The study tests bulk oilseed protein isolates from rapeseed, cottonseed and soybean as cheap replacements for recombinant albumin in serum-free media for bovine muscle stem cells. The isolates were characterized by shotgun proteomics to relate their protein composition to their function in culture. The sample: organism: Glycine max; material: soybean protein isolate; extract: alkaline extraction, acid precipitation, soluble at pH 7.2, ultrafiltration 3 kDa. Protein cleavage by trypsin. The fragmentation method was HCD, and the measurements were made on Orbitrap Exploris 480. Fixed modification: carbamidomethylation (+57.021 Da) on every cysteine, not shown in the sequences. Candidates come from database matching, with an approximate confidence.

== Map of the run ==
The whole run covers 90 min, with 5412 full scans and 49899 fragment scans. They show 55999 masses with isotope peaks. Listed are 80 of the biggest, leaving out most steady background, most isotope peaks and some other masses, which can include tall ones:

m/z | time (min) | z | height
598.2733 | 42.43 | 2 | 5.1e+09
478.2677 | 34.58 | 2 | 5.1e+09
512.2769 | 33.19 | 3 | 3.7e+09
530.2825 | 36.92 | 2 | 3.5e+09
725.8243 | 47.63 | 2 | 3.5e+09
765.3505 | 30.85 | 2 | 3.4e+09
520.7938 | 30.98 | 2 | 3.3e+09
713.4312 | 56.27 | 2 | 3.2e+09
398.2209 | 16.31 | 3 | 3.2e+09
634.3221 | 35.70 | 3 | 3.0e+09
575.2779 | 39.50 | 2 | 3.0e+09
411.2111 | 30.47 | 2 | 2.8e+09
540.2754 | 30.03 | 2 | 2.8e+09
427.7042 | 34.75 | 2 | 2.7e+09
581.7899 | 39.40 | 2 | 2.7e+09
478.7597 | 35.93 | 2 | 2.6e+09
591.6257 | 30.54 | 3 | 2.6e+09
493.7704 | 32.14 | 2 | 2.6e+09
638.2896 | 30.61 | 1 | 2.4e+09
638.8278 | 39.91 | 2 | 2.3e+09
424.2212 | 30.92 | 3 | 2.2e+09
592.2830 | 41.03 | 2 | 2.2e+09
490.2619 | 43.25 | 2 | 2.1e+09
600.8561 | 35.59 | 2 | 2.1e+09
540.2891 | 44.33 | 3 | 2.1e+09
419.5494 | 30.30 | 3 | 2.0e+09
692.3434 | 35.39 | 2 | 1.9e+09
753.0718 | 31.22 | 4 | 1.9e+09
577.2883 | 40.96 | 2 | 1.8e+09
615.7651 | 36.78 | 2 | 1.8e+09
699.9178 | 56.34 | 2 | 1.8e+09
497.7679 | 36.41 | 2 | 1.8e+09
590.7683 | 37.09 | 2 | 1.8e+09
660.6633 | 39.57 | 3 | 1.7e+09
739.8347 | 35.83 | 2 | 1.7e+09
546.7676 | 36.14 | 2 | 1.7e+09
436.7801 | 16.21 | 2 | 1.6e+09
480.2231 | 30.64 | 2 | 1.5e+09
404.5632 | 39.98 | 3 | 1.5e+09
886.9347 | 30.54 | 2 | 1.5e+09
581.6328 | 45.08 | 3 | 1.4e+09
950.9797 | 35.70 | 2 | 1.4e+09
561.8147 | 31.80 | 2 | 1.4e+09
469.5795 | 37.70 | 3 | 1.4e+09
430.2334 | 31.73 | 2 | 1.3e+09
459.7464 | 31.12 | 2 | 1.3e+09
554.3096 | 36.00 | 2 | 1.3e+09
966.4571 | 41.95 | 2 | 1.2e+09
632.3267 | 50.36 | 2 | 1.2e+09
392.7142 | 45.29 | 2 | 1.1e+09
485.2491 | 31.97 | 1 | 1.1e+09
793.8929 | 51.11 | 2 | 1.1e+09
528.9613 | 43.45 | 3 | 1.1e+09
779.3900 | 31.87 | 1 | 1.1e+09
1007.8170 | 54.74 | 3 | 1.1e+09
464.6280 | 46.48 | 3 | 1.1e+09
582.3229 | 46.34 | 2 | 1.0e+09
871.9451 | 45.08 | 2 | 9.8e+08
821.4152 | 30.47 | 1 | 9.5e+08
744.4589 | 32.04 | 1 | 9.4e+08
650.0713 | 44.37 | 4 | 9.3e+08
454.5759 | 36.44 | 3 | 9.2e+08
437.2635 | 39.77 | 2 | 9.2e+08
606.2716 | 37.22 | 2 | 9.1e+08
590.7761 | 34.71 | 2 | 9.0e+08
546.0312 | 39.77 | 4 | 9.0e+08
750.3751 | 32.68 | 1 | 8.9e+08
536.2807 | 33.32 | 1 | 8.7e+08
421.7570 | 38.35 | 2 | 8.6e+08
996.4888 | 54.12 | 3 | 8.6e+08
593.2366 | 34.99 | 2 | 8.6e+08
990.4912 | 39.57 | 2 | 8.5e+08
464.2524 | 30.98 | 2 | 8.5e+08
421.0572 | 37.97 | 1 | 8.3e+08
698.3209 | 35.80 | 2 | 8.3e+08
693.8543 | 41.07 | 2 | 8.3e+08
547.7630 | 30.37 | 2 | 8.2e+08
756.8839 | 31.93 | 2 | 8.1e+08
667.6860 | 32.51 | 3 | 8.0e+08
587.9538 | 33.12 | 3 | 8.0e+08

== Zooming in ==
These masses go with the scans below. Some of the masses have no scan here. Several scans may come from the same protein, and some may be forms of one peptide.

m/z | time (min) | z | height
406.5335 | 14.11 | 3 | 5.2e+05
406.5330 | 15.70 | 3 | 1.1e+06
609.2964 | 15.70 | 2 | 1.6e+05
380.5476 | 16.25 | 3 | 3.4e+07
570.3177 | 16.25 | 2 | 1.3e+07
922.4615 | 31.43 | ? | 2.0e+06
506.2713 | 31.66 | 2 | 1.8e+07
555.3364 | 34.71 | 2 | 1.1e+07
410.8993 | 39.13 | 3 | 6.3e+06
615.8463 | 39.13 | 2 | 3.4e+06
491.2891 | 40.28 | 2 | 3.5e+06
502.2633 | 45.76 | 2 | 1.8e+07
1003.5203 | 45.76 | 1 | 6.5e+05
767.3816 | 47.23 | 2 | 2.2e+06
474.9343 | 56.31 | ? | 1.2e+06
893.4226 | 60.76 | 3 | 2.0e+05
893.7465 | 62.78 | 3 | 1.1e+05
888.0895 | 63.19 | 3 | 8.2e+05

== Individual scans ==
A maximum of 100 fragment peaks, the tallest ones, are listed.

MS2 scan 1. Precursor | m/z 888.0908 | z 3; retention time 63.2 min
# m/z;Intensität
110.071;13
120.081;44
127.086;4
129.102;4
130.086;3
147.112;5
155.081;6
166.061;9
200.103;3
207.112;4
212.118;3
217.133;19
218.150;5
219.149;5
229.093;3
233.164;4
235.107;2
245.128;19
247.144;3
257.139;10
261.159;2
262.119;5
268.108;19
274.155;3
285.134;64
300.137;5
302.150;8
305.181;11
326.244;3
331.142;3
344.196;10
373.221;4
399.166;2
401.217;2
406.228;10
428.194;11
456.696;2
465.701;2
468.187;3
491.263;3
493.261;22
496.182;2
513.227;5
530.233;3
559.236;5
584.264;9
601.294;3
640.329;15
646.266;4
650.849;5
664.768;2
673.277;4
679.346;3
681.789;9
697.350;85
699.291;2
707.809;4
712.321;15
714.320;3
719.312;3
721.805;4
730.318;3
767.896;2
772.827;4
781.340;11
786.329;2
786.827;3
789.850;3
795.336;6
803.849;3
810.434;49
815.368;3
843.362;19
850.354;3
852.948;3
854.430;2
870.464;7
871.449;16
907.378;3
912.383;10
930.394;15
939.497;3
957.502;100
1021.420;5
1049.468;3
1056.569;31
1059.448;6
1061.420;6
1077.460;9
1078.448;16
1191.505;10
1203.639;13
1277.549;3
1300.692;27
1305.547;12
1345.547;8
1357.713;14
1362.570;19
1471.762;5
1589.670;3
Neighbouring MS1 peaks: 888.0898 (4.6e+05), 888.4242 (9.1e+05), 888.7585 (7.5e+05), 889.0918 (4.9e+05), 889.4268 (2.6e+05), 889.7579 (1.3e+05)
Likeliest peptide: FHPMAQMSFNNGPFVFLGFSTSAK
Confidence in the match: 0.99
Annotation: 110.071: imm H, 120.081: imm F, 127.086: int. GP-CO, 129.102: y1-H2O+, 130.086: y1-NH3+, 147.112: y1+, 155.081: int. GP, 200.103: int. AQ, 207.112: int. SF-CO, 217.133: int. PF-CO, 218.150: y2+, 219.149: int. FV-CO, 229.093: int. NN, 233.164: int. FL-CO, 235.107: int. SF, 245.128: int. PF, 247.144: int. FV, 257.139: a2+, 261.159: int. FL, 262.119: int. FN, 285.134: b2+, 300.137: int. PMA, 302.150: int. GPF, 305.181: y3+, 331.142: int. MAQ, 344.196: int. PFV, 401.217: int. GPFV, 406.228: y4+, 428.194: int. PMAQ, 456.696: b8-H2O++, 465.701: b8++, 491.263: int. PFVF, 493.261: y5+, 513.227: b4+, 530.233: b9-H2O++, 559.236: int. PMAQM, 584.264: b5+, 640.329: y6+, 646.266: int. PMAQMS, 650.849: y12++, 673.277: b12-NH3++, 679.346: y7-H2O+, 681.789: b12++, 697.350: y7+, 712.321: b6+, 721.805: b13-NH3++, 730.318: b13++, 795.336: b14-NH3++, 803.849: b14++, 810.434: y8+, 815.368: a7+, 843.362: b7+, 912.383: b8-H2O+, 930.394: b8+, 939.497: y9-H2O+, 957.502: y9+, 1049.468: a9+, 1056.569: y10+, 1059.448: b9-H2O+, 1077.460: b9+, 1191.505: b10+, 1203.639: y11+, 1277.549: a11+, 1300.692: y12+, 1305.547: b11+, 1345.547: b12-NH3+, 1357.713: y13+, 1362.570: b12+, 1471.762: y14+, 1589.670: b14-NH3+

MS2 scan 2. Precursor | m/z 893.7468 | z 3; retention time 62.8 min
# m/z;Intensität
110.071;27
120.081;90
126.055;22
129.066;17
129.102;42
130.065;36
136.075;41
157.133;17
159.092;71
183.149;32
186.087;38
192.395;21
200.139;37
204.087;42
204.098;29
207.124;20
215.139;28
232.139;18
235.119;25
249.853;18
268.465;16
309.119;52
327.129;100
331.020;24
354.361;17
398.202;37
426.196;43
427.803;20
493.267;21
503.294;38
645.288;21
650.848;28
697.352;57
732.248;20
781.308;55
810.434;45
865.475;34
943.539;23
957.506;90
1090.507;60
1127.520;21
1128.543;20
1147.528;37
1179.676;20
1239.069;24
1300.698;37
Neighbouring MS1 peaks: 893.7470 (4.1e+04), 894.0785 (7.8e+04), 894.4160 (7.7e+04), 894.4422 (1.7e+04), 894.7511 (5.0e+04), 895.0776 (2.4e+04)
Likeliest peptide: FHPM[+15.9949]AQMSFNDGPFVFLGFSTSAK
Confidence in the match: 0.60
Annotation: 110.071: imm H, 120.081: imm F, 129.102: y1-H2O+, 200.139: y2-H2O+, 493.267: y5+, 650.848: y12++, 697.352: y7+, 810.434: y8+, 957.506: y9+, 1300.698: y12+

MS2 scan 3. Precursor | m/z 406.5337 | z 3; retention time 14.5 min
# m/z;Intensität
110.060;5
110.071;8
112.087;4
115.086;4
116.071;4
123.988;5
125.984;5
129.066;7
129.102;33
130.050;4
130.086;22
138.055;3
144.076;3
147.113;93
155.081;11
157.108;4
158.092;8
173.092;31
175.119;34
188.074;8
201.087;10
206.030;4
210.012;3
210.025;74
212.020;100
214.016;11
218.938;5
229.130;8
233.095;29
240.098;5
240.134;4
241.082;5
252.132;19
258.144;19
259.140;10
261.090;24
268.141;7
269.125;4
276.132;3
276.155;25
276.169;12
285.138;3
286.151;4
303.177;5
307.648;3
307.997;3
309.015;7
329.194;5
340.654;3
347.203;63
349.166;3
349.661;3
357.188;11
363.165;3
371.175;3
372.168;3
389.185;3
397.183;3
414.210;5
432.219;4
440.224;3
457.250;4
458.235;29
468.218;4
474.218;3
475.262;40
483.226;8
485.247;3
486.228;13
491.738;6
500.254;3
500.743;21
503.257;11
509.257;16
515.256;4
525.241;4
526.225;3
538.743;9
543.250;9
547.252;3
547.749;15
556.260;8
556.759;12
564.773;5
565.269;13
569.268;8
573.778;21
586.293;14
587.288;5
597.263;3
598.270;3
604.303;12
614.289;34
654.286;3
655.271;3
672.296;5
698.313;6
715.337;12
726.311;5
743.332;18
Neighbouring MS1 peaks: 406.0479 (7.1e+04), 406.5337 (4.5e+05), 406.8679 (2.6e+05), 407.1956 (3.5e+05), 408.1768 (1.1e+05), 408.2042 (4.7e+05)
Likeliest peptide: AEREQEQATR
Confidence in the match: 0.99
Annotation: 112.087: imm R-NH3, 157.108: y1-H2O+, 158.092: y1-NH3+, 173.092: a2+, 175.119: y1+, 201.087: b2+, 229.130: y4-H2O++, 259.140: y2-NH3+, 276.169: y2+, 307.648: b5++, 329.194: a3+, 347.203: y3+, 357.188: b3+, 363.165: b6-H2O++, 372.168: b6++, 414.210: int. REQ, 457.250: y4-H2O+, 458.235: y4-NH3+, 468.218: b4-H2O+, 475.262: y4+, 486.228: b4+, 500.254: y8-H2O++, 500.743: y8-NH3++, 509.257: y8++, 543.250: int. EREQ, 564.773: y9-H2O++, 565.269: y9-NH3++, 573.778: y9++, 586.293: y5-H2O+, 597.263: b5-NH3+, 604.303: y5+, 614.289: b5+, 715.337: y6-NH3+, 726.311: b6-NH3+, 743.332: b6+

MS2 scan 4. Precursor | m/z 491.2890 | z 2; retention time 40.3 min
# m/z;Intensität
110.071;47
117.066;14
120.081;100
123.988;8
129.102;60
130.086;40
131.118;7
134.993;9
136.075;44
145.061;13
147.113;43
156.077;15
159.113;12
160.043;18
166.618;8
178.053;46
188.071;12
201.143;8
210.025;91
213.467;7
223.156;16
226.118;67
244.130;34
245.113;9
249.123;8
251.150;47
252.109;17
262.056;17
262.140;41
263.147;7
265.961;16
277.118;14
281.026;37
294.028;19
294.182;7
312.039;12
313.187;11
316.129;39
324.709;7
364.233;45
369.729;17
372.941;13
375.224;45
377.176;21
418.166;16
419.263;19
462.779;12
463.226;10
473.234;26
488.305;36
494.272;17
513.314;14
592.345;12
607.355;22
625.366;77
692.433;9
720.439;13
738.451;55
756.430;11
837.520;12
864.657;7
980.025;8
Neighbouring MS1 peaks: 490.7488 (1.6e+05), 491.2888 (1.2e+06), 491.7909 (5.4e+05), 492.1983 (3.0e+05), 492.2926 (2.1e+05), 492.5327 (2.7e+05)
Likeliest peptide: GSVLHILDK
Confidence in the match: 0.99
Annotation: 110.071: imm H, 117.066: a2+, 129.102: y1-H2O+, 130.086: y1-NH3+, 145.061: b2+, 147.113: y1+, 223.156: int. LH-CO, 226.118: b3-H2O+, 244.130: b3+, 245.113: y2-NH3+, 251.150: int. LH, 262.140: y2+, 313.187: y5++, 364.233: int. LHI, 369.729: y6++, 375.224: y3+, 419.263: y7++, 462.779: y8++, 488.305: y4+, 494.272: b5+, 607.355: b6+, 625.366: y5+, 720.439: b7+, 738.451: y6+, 837.520: y7+

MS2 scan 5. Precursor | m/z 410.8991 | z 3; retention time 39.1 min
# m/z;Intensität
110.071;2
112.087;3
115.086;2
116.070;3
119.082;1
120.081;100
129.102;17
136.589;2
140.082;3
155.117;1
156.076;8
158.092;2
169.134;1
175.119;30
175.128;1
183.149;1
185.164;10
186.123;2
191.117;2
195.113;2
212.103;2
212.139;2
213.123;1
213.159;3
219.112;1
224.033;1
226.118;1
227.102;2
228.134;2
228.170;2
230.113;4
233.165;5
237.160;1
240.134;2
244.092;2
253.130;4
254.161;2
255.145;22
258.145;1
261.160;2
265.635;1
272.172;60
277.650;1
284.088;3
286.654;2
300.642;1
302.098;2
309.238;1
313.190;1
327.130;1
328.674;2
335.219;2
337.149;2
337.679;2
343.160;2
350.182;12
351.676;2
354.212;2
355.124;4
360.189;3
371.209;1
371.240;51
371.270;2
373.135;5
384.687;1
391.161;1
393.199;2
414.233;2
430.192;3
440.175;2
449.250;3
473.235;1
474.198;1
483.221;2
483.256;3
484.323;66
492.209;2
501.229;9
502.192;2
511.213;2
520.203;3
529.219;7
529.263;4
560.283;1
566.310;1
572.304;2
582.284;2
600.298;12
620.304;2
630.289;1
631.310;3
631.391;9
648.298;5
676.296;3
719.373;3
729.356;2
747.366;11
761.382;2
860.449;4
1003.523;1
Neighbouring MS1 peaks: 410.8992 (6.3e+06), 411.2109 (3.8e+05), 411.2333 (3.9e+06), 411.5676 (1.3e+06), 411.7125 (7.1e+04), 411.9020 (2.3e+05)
Likeliest peptide: VKEGDAFLVPR
Confidence in the match: 0.99
Annotation: 112.087: imm R-NH3, 120.081: imm F, 136.589: y2++, 158.092: y1-NH3+, 175.119: y1+, 185.164: int. LV-CO, 186.123: y3++, 191.117: int. AF-CO, 213.159: int. LV, 219.112: int. AF, 228.170: b2+, 233.165: int. FL-CO, 240.134: int. KE-H2O, 244.092: int. GDA, 254.161: y2-H2O+, 255.145: y2-NH3+, 258.145: int. KE, 261.160: int. FL, 272.172: y2+, 284.088: int. EGD-H2O, 302.098: int. EGD, 354.212: y3-NH3+, 371.240: y3+, 373.135: int. EGDA, 391.161: int. GDAF, 414.233: b4+, 430.192: int. KEGD, 484.323: y4+, 529.263: b5+, 566.310: y10++, 572.304: a6+, 582.284: b6-H2O+, 600.298: b6+, 631.391: y5+, 719.373: a7+, 729.356: b7-H2O+, 747.366: b7+, 860.449: b8+, 1003.523: y9+

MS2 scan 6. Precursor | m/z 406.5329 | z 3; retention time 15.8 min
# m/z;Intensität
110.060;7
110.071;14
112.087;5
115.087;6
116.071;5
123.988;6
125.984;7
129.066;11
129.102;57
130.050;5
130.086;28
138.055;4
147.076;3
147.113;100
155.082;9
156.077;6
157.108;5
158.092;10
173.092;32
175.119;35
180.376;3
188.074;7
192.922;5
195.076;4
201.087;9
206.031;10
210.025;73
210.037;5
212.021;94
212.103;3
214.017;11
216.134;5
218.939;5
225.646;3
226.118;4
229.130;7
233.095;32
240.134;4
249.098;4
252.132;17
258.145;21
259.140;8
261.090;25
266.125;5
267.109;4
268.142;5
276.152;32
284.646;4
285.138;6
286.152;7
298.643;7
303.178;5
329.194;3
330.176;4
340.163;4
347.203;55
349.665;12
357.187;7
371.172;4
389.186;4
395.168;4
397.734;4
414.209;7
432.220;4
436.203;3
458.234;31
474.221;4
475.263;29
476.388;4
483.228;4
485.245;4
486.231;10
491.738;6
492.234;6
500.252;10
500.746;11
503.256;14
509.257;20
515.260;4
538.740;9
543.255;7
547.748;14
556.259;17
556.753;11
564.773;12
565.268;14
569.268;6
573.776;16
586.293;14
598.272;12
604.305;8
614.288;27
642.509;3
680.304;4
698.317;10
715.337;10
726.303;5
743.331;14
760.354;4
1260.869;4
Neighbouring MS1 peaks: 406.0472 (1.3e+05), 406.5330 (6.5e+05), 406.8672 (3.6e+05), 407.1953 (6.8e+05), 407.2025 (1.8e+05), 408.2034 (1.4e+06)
The same precursor as scan 3. The peaks in common include scan 3's b5+, b6+, y1+, y3+, y4+, y5+, y8++ and y9++.
Likeliest peptide: AEREQEQATR
Confidence in the match: 0.99
Annotation: 112.087: imm R-NH3, 157.108: y1-H2O+, 158.092: y1-NH3+, 173.092: a2+, 175.119: y1+, 201.087: b2+, 229.130: y4-H2O++, 259.140: y2-NH3+, 298.643: b5-H2O++, 329.194: a3+, 330.176: y3-NH3+, 340.163: b3-NH3+, 347.203: y3+, 357.187: b3+, 414.209: int. REQ, 436.203: b7++, 458.234: y4-NH3+, 475.263: y4+, 486.231: b4+, 500.252: y8-H2O++, 500.746: y8-NH3++, 509.257: y8++, 543.255: int. EREQ, 564.773: y9-H2O++, 565.268: y9-NH3++, 573.776: y9++, 586.293: y5-H2O+, 604.305: y5+, 614.288: b5+, 715.337: y6-NH3+, 726.303: b6-NH3+, 743.331: b6+

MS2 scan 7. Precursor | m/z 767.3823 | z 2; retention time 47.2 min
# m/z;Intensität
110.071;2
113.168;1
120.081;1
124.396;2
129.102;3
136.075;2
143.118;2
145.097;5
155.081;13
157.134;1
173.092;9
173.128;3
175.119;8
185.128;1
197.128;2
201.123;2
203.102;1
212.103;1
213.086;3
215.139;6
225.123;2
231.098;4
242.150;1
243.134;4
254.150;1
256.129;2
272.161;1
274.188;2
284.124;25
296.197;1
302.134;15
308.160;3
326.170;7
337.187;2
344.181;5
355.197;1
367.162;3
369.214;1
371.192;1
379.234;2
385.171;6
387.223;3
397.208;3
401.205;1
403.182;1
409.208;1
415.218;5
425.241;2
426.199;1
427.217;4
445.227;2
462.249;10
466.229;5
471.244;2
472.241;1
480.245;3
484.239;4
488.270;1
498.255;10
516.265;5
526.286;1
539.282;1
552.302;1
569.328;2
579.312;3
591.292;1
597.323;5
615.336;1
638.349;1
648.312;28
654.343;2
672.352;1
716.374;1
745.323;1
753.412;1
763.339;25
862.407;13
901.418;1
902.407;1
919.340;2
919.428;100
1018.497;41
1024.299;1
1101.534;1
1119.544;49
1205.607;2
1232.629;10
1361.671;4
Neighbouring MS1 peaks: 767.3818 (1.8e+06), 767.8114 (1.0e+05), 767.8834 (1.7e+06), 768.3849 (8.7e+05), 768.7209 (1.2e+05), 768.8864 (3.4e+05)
Likeliest peptide: ATELTVGVDGEGMVR
Confidence in the match: 0.99
Annotation: 145.097: a2+, 155.081: b2-H2O+, 173.092: b2+, 173.128: int. TV-CO, 175.119: y1+, 197.128: int. LT-H2O, 201.123: int. TV, 203.102: int. TE-CO, 213.086: int. TE-H2O, 215.139: int. LT, 225.123: int. EL-H2O, 231.098: int. TE, 243.134: int. EL, 274.188: y2+, 284.124: b3-H2O+, 302.134: b3+, 326.170: int. TEL-H2O, 344.181: int. TEL, 371.192: int. VGVD, 387.223: a4+, 397.208: b4-H2O+, 415.218: b4+, 445.227: y4-NH3+, 462.249: y4+, 488.270: a5+, 498.255: b5-H2O+, 516.265: b5+, 591.292: y5+, 597.323: b6-H2O+, 615.336: b6+, 648.312: y6+, 654.343: b7-H2O+, 672.352: b7+, 745.323: y7-H2O+, 753.412: b8-H2O+, 763.339: y7+, 862.407: y8+, 901.418: y9-H2O+, 902.407: y9-NH3+, 919.428: y9+, 1018.497: y10+, 1101.534: y11-H2O+, 1119.544: y11+, 1232.629: y12+, 1361.671: y13+

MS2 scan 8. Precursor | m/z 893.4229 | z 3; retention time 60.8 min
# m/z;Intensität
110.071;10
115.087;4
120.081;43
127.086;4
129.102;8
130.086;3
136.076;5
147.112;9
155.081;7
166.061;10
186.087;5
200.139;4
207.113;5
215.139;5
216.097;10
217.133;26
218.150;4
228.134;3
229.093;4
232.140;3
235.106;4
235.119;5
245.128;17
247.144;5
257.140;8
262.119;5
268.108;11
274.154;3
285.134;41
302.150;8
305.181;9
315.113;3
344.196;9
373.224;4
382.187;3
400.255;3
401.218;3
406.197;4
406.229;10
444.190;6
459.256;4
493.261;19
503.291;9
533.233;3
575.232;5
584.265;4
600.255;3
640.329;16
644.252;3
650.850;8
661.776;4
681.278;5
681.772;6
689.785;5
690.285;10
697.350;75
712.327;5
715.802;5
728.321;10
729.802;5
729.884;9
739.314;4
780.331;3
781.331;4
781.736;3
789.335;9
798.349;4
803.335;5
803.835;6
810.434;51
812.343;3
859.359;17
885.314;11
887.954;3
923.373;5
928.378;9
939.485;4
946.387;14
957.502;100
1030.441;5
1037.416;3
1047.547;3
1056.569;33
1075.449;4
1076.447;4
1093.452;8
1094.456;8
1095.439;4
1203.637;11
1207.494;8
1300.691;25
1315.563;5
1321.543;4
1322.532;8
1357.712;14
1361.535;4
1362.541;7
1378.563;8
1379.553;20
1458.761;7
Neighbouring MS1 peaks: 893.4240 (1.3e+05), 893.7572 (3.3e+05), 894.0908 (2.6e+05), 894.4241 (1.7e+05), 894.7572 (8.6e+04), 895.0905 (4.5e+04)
Compared with scan 1, this peptide measures about 16.00 Da heavier. Shared peaks include scan 1's y7+, y8+, y9+, y10+, y11+, y12+, y12++ and y13+. Shifted by that mass: scan 1's b7+ to 859.359, b8+ to 946.387, b9+ to 1093.452, b10+ to 1207.494, b11+ to 1321.543.
Likeliest peptide: FHPMAQM[+15.9949]SFNNGPFVFLGFSTSAK
Confidence in the match: 0.70
Next best: FHPM[+15.9949]AQMSFNNGPFVFLGFSTSAK (0.30)
Annotation for the leading candidate: 110.071: imm H, 120.081: imm F, 127.086: int. GP-CO, 129.102: y1-H2O+, 130.086: y1-NH3+, 147.112: y1+, 155.081: int. GP, 200.139: y2-H2O+, 207.113: int. SF-CO, 217.133: int. PF-CO, 218.150: y2+, 229.093: int. NN, 235.106: int. SF, 235.119: int. HP, 245.128: int. PF, 247.144: int. FV, 257.140: a2+, 262.119: int. FN, 285.134: b2+, 302.150: int. GPF, 305.181: y3+, 344.196: int. PFV, 382.187: b3+, 401.218: int. GPFV, 406.229: y4+, 493.261: y5+, 575.232: int. PMAQM[+15.9949], 584.265: b5+, 640.329: y6+, 650.850: y12++, 681.278: b12-NH3++, 689.785: b12++, 697.350: y7+, 712.327: b6+, 729.802: b13-NH3++, 803.335: b14-NH3++, 803.835: b14-NH3++ M+1, 810.434: y8+, 859.359: b7+, 928.378: b8-H2O+, 939.485: y9-H2O+, 946.387: b8+, 957.502: y9+, 1056.569: y10+, 1075.449: b9-H2O+, 1076.447: b9-H2O+ M+1, 1093.452: b9+, 1094.456: b9+ M+1, 1203.637: y11+, 1207.494: b10+, 1300.691: y12+, 1321.543: b11+, 1357.712: y13+, 1361.535: b12-NH3+, 1362.541: b12-NH3+ M+1, 1378.563: b12+

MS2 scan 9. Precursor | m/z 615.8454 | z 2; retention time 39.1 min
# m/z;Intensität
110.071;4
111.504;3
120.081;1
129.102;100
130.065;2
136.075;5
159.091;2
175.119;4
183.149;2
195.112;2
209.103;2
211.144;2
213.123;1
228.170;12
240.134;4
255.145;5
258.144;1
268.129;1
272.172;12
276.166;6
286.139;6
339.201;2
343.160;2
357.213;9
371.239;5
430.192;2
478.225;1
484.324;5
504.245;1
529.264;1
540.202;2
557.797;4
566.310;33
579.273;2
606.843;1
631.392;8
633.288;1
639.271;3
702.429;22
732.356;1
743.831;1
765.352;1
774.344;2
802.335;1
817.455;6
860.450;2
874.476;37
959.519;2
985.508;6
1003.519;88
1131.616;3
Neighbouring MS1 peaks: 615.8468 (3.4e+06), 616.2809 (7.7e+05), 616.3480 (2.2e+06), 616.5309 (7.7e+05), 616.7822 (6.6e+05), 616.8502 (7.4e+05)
Same neutral mass as scan 5, in a different charge state and at about the same time. The peaks in common include scan 5's b8+, y1+, y2+, y3+, y4+, y5+, y9+ and y10++.
Likeliest peptide: VKEGDAFLVPR
Confidence in the match: 0.99
Annotation: 120.081: imm F, 175.119: y1+, 211.144: b2-NH3+, 228.170: b2+, 240.134: int. KE-H2O, 255.145: y2-NH3+, 258.144: int. KE, 272.172: y2+, 339.201: b3-H2O+, 357.213: b3+, 371.239: y3+, 430.192: int. KEGD, 484.324: y4+, 529.264: b5+, 557.797: y10-NH3++, 566.310: y10++, 606.843: precursor-H2O++, 631.392: y5+, 702.429: y6+, 817.455: y7+, 860.450: b8+, 874.476: y8+, 959.519: b9+, 985.508: y9-H2O+, 1003.519: y9+, 1131.616: y10+

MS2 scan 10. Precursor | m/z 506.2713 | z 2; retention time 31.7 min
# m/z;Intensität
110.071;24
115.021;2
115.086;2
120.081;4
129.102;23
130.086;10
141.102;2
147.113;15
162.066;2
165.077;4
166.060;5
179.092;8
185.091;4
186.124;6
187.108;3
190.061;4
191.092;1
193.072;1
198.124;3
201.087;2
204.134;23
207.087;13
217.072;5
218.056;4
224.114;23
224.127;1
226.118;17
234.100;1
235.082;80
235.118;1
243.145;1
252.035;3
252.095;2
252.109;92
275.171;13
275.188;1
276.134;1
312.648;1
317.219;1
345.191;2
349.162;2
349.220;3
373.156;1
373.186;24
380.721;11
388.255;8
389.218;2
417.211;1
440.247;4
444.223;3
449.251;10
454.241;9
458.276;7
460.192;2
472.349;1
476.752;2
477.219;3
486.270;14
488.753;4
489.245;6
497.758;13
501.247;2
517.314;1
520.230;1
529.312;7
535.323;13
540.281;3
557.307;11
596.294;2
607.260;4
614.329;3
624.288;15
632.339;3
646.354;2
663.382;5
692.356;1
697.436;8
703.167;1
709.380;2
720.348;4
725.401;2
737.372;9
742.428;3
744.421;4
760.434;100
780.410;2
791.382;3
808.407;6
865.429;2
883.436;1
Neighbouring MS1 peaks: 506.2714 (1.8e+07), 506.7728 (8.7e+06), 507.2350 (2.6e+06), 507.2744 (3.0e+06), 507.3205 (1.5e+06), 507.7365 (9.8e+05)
Likeliest peptide: NHPQFLAGK
Confidence in the match: 0.99
Annotation: 110.071: imm H, 120.081: imm F, 129.102: y1-H2O+, 130.086: y1-NH3+, 147.113: y1+, 186.124: y2-H2O+, 187.108: y2-NH3+, 198.124: int. PQ-CO, 204.134: y2+, 224.114: a2+, 226.118: int. PQ, 234.100: b2-H2O+, 235.082: b2-NH3+, 235.118: int. HP, 252.109: b2+, 275.171: y3+, 276.134: int. QF, 312.648: b5++, 349.162: b3+, 373.186: int. PQF, 380.721: y7++, 388.255: y4+, 389.218: int. QFL, 449.251: y8++, 460.192: b4-NH3+, 477.219: b4+, 486.270: int. PQFL, 497.758: precursor-NH3++, 535.323: y5+, 557.307: int. PQFLA, 596.294: a5+, 607.260: b5-NH3+, 614.329: int. PQFLAG, 624.288: b5+, 646.354: y6-NH3+, 663.382: y6+, 709.380: a6+, 720.348: b6-NH3+, 737.372: b6+, 760.434: y7+, 780.410: a7+, 791.382: b7-NH3+, 808.407: b7+, 865.429: b8+

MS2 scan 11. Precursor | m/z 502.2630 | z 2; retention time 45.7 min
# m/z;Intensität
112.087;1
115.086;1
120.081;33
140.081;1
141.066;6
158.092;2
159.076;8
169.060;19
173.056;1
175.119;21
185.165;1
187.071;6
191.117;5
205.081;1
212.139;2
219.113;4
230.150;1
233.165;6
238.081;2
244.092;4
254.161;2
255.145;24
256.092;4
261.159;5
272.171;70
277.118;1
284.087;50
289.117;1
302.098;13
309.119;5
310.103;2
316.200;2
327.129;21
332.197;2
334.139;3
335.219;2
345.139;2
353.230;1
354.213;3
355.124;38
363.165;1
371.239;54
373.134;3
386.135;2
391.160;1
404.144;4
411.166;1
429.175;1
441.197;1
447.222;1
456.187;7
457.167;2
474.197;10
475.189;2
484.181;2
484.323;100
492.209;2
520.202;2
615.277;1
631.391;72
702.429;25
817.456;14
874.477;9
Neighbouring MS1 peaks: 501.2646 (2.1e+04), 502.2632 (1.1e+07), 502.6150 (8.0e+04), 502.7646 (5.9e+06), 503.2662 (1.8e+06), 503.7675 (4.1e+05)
Against scan 5, the neutral mass is about 227.16 Da lighter. The peaks in common include that scan's y1+, y2+, y3+, y4+ and y5+. Moved by the same mass: that scan's b4+ to 187.071 (b2+ here), b5+ to 302.098 (b3+ here), b6+ to 373.134 (b4+ here), b7+ to 520.202 (b5+ here).
Likeliest peptide: EGDAFLVPR
Confidence in the match: 0.99
Annotation: 112.087: imm R-NH3, 120.081: imm F, 158.092: y1-NH3+, 159.076: a2+, 169.060: b2-H2O+, 173.056: int. GD, 175.119: y1+, 187.071: b2+, 191.117: int. AF-CO, 219.113: int. AF, 233.165: int. FL-CO, 244.092: int. GDA, 254.161: y2-H2O+, 255.145: y2-NH3+, 261.159: int. FL, 272.171: y2+, 284.087: b3-H2O+, 302.098: b3+, 316.200: y5++, 332.197: int. AFL, 334.139: int. DAF, 345.139: a4+, 353.230: y3-H2O+, 354.213: y3-NH3+, 355.124: b4-H2O+, 371.239: y3+, 373.134: b4+, 391.160: int. GDAF, 447.222: int. DAFL, 484.323: y4+, 492.209: a5+, 520.202: b5+, 615.277: b6-H2O+, 631.391: y5+, 702.429: y6+, 817.456: y7+, 874.477: y8+

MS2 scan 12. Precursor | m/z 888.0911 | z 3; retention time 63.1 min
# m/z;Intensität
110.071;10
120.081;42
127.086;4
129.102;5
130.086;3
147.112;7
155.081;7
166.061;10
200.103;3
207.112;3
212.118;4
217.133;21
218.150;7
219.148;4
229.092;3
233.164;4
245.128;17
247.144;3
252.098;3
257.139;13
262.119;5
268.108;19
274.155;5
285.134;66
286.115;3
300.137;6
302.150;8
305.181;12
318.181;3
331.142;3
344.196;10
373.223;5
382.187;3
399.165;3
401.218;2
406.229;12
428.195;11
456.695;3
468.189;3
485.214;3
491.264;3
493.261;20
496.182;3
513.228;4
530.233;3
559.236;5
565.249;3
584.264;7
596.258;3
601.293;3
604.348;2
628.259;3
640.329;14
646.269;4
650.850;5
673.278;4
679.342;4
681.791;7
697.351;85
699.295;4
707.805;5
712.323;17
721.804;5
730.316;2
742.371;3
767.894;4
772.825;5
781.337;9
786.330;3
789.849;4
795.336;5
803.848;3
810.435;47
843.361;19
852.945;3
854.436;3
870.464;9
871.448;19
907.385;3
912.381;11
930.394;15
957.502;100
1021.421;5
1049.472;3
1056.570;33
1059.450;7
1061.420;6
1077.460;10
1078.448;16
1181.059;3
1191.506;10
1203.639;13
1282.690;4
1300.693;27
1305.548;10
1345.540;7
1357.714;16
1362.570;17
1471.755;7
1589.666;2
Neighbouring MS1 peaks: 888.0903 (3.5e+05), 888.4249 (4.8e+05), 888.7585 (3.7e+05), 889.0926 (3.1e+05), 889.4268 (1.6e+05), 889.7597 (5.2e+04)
Same precursor as scan 1 and at about the same time. The peaks in common include scan 1's y8+, y9+, y10+, y11+, y12+, y12++, y13+ and y14+.
Likeliest peptide: FHPMAQMSFNNGPFVFLGFSTSAK
Confidence in the match: 0.99
Annotation: 110.071: imm H, 120.081: imm F, 127.086: int. GP-CO, 129.102: y1-H2O+, 130.086: y1-NH3+, 147.112: y1+, 155.081: int. GP, 200.103: int. AQ, 217.133: int. PF-CO, 218.150: y2+, 219.148: int. FV-CO, 229.092: int. NN, 245.128: int. PF, 247.144: int. FV, 257.139: a2+, 262.119: int. FN, 285.134: b2+, 286.115: int. NNG, 300.137: int. PMA, 302.150: int. GPF, 305.181: y3+, 318.181: int. FLG, 331.142: int. MAQ, 344.196: int. PFV, 382.187: b3+, 401.218: int. GPFV, 406.229: y4+, 428.195: int. PMAQ, 456.695: b8-H2O++, 491.264: int. PFVF, 493.261: y5+, 513.228: b4+, 530.233: b9-H2O++, 559.236: int. PMAQM, 584.264: b5+, 596.258: b10++, 604.348: int. PFVFL, 640.329: y6+, 646.269: int. PMAQMS, 650.850: y12++, 673.278: b12-NH3++, 679.342: y7-H2O+, 681.791: b12++, 697.351: y7+, 712.323: b6+, 721.804: b13-NH3++, 730.316: b13++, 795.336: b14-NH3++, 803.848: b14++, 810.435: y8+, 843.361: b7+, 912.381: b8-H2O+, 930.394: b8+, 957.502: y9+, 1049.472: a9+, 1056.570: y10+, 1059.450: b9-H2O+, 1077.460: b9+, 1181.059: y22-NH3++, 1191.506: b10+, 1203.639: y11+, 1282.690: y12-H2O+, 1300.693: y12+, 1305.548: b11+, 1345.540: b12-NH3+, 1357.714: y13+, 1362.570: b12+, 1471.755: y14+, 1589.666: b14-NH3+

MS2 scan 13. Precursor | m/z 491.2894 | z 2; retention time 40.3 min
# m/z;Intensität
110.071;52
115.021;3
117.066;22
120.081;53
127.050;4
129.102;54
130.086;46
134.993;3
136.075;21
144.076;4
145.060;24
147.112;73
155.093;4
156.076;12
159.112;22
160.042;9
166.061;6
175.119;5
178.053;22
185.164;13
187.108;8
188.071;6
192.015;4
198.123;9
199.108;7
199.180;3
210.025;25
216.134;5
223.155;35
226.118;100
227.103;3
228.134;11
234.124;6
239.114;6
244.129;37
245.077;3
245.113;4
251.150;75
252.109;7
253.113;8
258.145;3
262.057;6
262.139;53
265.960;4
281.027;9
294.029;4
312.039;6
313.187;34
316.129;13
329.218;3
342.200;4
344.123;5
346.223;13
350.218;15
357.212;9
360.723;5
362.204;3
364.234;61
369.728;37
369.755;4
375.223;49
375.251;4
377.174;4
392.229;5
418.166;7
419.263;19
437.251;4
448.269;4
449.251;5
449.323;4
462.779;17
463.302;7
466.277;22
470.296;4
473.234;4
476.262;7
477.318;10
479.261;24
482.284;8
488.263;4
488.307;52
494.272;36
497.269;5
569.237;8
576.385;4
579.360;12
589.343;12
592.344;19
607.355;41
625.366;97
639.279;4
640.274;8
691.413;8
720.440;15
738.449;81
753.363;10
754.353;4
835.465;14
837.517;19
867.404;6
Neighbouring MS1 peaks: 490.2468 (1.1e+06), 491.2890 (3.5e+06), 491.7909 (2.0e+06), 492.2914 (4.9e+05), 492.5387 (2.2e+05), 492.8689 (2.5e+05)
The same precursor as scan 4 and at about the same time. Shared peaks include scan 4's y4+, y5+, y5++, y6+, y6++, y7+, y7++ and y8++.
Likeliest peptide: GSVLHILDK
Confidence in the match: 0.99
Annotation: 110.071: imm H, 117.066: a2+, 127.050: b2-H2O+, 129.102: y1-H2O+, 130.086: y1-NH3+, 145.060: b2+, 147.112: y1+, 159.112: int. SV-CO, 187.108: int. SV, 216.134: a3+, 223.155: int. LH-CO, 226.118: b3-H2O+, 244.129: b3+, 245.113: y2-NH3+, 251.150: int. LH, 262.139: y2+, 313.187: y5++, 329.218: a4+, 342.200: int. ILD, 350.218: int. VLH, 357.212: b4+, 360.723: b7++, 364.234: int. LHI, 369.728: y6++, 375.223: y3+, 419.263: y7++, 437.251: int. SVLH, 462.779: y8++, 463.302: int. VLHI, 466.277: a5+, 470.296: y4-H2O+, 476.262: b5-H2O+, 477.318: int. LHIL, 479.261: int. HILD, 482.284: precursor-H2O++, 488.307: y4+, 494.272: b5+, 579.360: a6+, 589.343: b6-H2O+, 607.355: b6+, 625.366: y5+, 720.440: b7+, 738.449: y6+, 835.465: b8+, 837.517: y7+

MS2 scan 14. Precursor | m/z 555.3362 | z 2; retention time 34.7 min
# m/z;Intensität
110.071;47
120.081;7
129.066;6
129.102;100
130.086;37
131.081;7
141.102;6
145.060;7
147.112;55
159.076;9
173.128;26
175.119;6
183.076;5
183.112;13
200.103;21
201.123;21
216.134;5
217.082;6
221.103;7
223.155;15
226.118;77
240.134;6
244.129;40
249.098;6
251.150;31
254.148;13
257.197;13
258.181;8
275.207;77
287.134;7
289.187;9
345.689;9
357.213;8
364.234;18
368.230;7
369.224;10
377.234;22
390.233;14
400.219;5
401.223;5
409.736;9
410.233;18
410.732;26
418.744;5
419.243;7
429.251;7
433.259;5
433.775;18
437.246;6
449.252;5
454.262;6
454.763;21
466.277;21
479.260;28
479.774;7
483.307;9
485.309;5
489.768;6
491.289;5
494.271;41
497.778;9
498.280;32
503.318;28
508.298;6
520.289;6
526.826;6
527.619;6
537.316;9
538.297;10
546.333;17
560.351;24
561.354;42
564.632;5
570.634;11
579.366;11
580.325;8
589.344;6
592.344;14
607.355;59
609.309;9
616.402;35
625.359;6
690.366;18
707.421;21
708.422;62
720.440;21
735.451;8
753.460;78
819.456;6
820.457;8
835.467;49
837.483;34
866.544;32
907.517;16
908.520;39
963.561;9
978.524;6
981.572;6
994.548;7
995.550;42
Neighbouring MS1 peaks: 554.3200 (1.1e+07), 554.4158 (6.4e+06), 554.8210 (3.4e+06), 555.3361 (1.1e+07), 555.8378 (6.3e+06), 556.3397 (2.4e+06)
Compared with scan 13, this peptide measures about 128.09 Da heavier. The peaks in common include scan 13's b2+, b3+, b4+, b5+, b6+, b7+, b8+ and y1+. Moved by the same mass, divided by the ion's charge: scan 13's y2+ to 390.233 (y3+ here), y3+ to 503.318 (y4+ here), y4+ to 616.402 (y5+ here), y5+ to 753.460 (y6+ here), y5++ to 377.234 (y6++ here).
Likeliest peptide: GSVLHILDKK
Confidence in the match: 0.99
Annotation: 110.071: imm H, 129.102: y1-H2O+, 130.086: y1-NH3+, 145.060: b2+, 147.112: y1+, 216.134: a3+, 223.155: int. LH-CO, 226.118: b3-H2O+, 244.129: b3+, 251.150: int. LH, 257.197: y2-H2O+, 258.181: y2-NH3+, 275.207: y2+, 357.213: b4+, 364.234: int. LHI, 368.230: y6-H2O++, 377.234: y6++, 390.233: y3+, 433.775: y7++, 466.277: a5+, 479.260: int. HILD, 483.307: y8++, 485.309: y4-H2O+, 494.271: b5+, 503.318: y4+, 526.826: y9++, 546.333: precursor-H2O++, 589.344: b6-H2O+, 607.355: b6+, 616.402: y5+, 720.440: b7+, 735.451: y6-H2O+, 753.460: y6+, 835.467: b8+, 866.544: y7+, 963.561: b9+

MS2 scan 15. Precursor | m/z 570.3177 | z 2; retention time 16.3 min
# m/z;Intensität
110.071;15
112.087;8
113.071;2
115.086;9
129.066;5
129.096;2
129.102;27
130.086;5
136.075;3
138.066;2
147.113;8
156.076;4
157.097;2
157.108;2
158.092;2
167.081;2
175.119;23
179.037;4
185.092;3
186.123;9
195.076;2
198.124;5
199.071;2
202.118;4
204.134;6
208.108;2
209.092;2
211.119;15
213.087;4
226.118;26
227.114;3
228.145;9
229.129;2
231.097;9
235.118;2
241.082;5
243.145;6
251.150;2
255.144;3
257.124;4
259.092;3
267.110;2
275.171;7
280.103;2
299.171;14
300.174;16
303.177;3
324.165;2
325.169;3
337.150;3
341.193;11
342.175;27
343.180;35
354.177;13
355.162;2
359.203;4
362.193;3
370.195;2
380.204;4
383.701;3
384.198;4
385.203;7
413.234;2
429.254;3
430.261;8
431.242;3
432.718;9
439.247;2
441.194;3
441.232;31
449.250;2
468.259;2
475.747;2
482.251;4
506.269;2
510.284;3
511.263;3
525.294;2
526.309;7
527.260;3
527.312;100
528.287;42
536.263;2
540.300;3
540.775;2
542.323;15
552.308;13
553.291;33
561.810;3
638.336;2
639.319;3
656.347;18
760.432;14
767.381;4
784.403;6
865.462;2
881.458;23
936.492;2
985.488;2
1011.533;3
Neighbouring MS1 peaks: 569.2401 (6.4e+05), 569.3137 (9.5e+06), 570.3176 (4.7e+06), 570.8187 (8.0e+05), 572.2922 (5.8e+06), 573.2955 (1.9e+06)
Against scan 10, the neutral mass is about 128.09 Da heavier. Recurring here: that scan's y1+, y2+, y3+, y7+ and y8++. Moved by the same mass: scan 10's b2+ to 380.204 (b3+ here), b6+ to 865.462 (b7+ here).
Likeliest peptide: KNHPQFLAGK
Confidence in the match: 0.90
Annotation: 110.071: imm H, 129.102: y1-H2O+, 130.086: y1-NH3+, 147.113: y1+, 186.123: y2-H2O+, 204.134: y2+, 226.118: b2-NH3+, 243.145: b2+, 275.171: y3+, 362.193: b3-H2O+, 380.204: b3+, 449.250: y8++, 506.269: y9++, 561.810: precursor-NH3++, 760.432: y7+, 865.462: b7+, 1011.533: y9+

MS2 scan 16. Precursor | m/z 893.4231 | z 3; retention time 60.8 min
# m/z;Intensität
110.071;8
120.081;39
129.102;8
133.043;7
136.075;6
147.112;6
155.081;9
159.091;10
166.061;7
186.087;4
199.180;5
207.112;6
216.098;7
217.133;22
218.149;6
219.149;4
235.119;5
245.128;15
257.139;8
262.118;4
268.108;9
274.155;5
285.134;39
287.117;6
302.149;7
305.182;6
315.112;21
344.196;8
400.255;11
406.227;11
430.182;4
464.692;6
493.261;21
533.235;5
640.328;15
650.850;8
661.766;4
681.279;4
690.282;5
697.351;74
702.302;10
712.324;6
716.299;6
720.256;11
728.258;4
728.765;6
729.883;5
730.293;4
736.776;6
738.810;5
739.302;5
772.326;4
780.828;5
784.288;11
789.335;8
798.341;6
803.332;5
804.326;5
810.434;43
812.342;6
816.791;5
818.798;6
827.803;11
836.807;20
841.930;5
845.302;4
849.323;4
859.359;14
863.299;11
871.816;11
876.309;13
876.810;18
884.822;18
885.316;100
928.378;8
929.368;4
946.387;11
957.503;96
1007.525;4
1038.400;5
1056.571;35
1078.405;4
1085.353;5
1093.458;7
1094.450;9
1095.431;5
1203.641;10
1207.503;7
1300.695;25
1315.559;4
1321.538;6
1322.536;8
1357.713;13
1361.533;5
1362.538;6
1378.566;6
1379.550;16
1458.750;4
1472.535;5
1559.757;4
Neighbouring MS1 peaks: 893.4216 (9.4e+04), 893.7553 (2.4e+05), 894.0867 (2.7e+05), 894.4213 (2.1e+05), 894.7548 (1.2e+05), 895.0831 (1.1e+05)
Against scan 12, the neutral mass is about 16.00 Da heavier. Shared peaks include that scan's y7+, y8+, y9+, y10+, y11+, y12+, y12++ and y13+. Shifted by that mass: scan 12's b7+ to 859.359, b8+ to 946.387, b9+ to 1093.458, b10+ to 1207.503, b11+ to 1321.538.
Likeliest peptide: FHPMAQM[+15.9949]SFNNGPFVFLGFSTSAK
Confidence in the match: 0.95
Annotation: 110.071: imm H, 120.081: imm F, 129.102: y1-H2O+, 147.112: y1+, 155.081: int. GP, 217.133: int. PF-CO, 218.149: y2+, 235.119: int. HP, 245.128: int. PF, 257.139: a2+, 262.118: int. FN, 285.134: b2+, 302.149: int. GPF, 305.182: y3+, 344.196: int. PFV, 406.227: y4+, 430.182: b7++, 464.692: b8-H2O++, 493.261: y5+, 640.328: y6+, 650.850: y12++, 681.279: b12-NH3++, 697.351: y7+, 712.324: b6+, 803.332: b14-NH3++, 810.434: y8+, 859.359: b7+, 928.378: b8-H2O+, 929.368: b8-NH3+, 946.387: b8+, 957.503: y9+, 1056.571: y10+, 1093.458: b9+, 1203.641: y11+, 1207.503: b10+, 1300.695: y12+, 1321.538: b11+, 1322.536: b11+ M+1, 1357.713: y13+, 1361.533: b12-NH3+, 1362.538: b12-NH3+ M+1, 1378.566: b12+

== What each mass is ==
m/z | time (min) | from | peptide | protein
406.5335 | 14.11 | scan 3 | AEREQEQATR | Cupin type-1 domain-containing protein (I1LHP6)
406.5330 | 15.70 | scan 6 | AEREQEQATR | Cupin type-1 domain-containing protein (I1LHP6)
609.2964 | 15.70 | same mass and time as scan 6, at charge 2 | AEREQEQATR | Cupin type-1 domain-containing protein (I1LHP6)
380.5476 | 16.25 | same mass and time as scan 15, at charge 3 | KNHPQFLAGK | Cupin type-1 domain-containing protein (I1LHP6)
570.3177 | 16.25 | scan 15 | KNHPQFLAGK | Cupin type-1 domain-containing protein (I1LHP6)
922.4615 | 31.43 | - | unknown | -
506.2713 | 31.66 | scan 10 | NHPQFLAGK | Cupin type-1 domain-containing protein (I1LHP6)
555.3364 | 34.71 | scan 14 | GSVLHILDKK | Cupin type-1 domain-containing protein (I1LHP6)
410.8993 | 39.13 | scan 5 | VKEGDAFLVPR | Cupin type-1 domain-containing protein (I1LHP6)
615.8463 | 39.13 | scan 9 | VKEGDAFLVPR | Cupin type-1 domain-containing protein (I1LHP6)
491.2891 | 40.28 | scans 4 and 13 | GSVLHILDK | Cupin type-1 domain-containing protein (I1LHP6)
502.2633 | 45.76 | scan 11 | EGDAFLVPR | Cupin type-1 domain-containing protein (I1LHP6)
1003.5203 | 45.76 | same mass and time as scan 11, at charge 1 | EGDAFLVPR | Cupin type-1 domain-containing protein (I1LHP6)
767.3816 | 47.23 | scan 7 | ATELTVGVDGEGMVR | Cupin type-1 domain-containing protein (I1LHP6)
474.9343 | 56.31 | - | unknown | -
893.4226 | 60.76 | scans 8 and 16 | FHPMAQM[+15.9949]SFNNGPFVFLGFSTSAK | Cupin type-1 domain-containing protein (I1LHP6)
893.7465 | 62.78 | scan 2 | FHPM[+15.9949]AQMSFNDGPFVFLGFSTSAK (uncertain) | Cupin type-1 domain-containing protein (K7K4G2), if the peptide is right
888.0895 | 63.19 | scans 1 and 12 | FHPMAQMSFNNGPFVFLGFSTSAK | Cupin type-1 domain-containing protein (I1LHP6)

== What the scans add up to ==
- Scans 1, 3, 4, 5, 6, 7, 8, 9, 10, 11, 12, 13, 14, 15 and 16: 9 peptides of Cupin type-1 domain-containing protein (LOC100813415, I1LHP6). These scans cover residues 293-307, 327-381 and 546-555 of its 696 residues.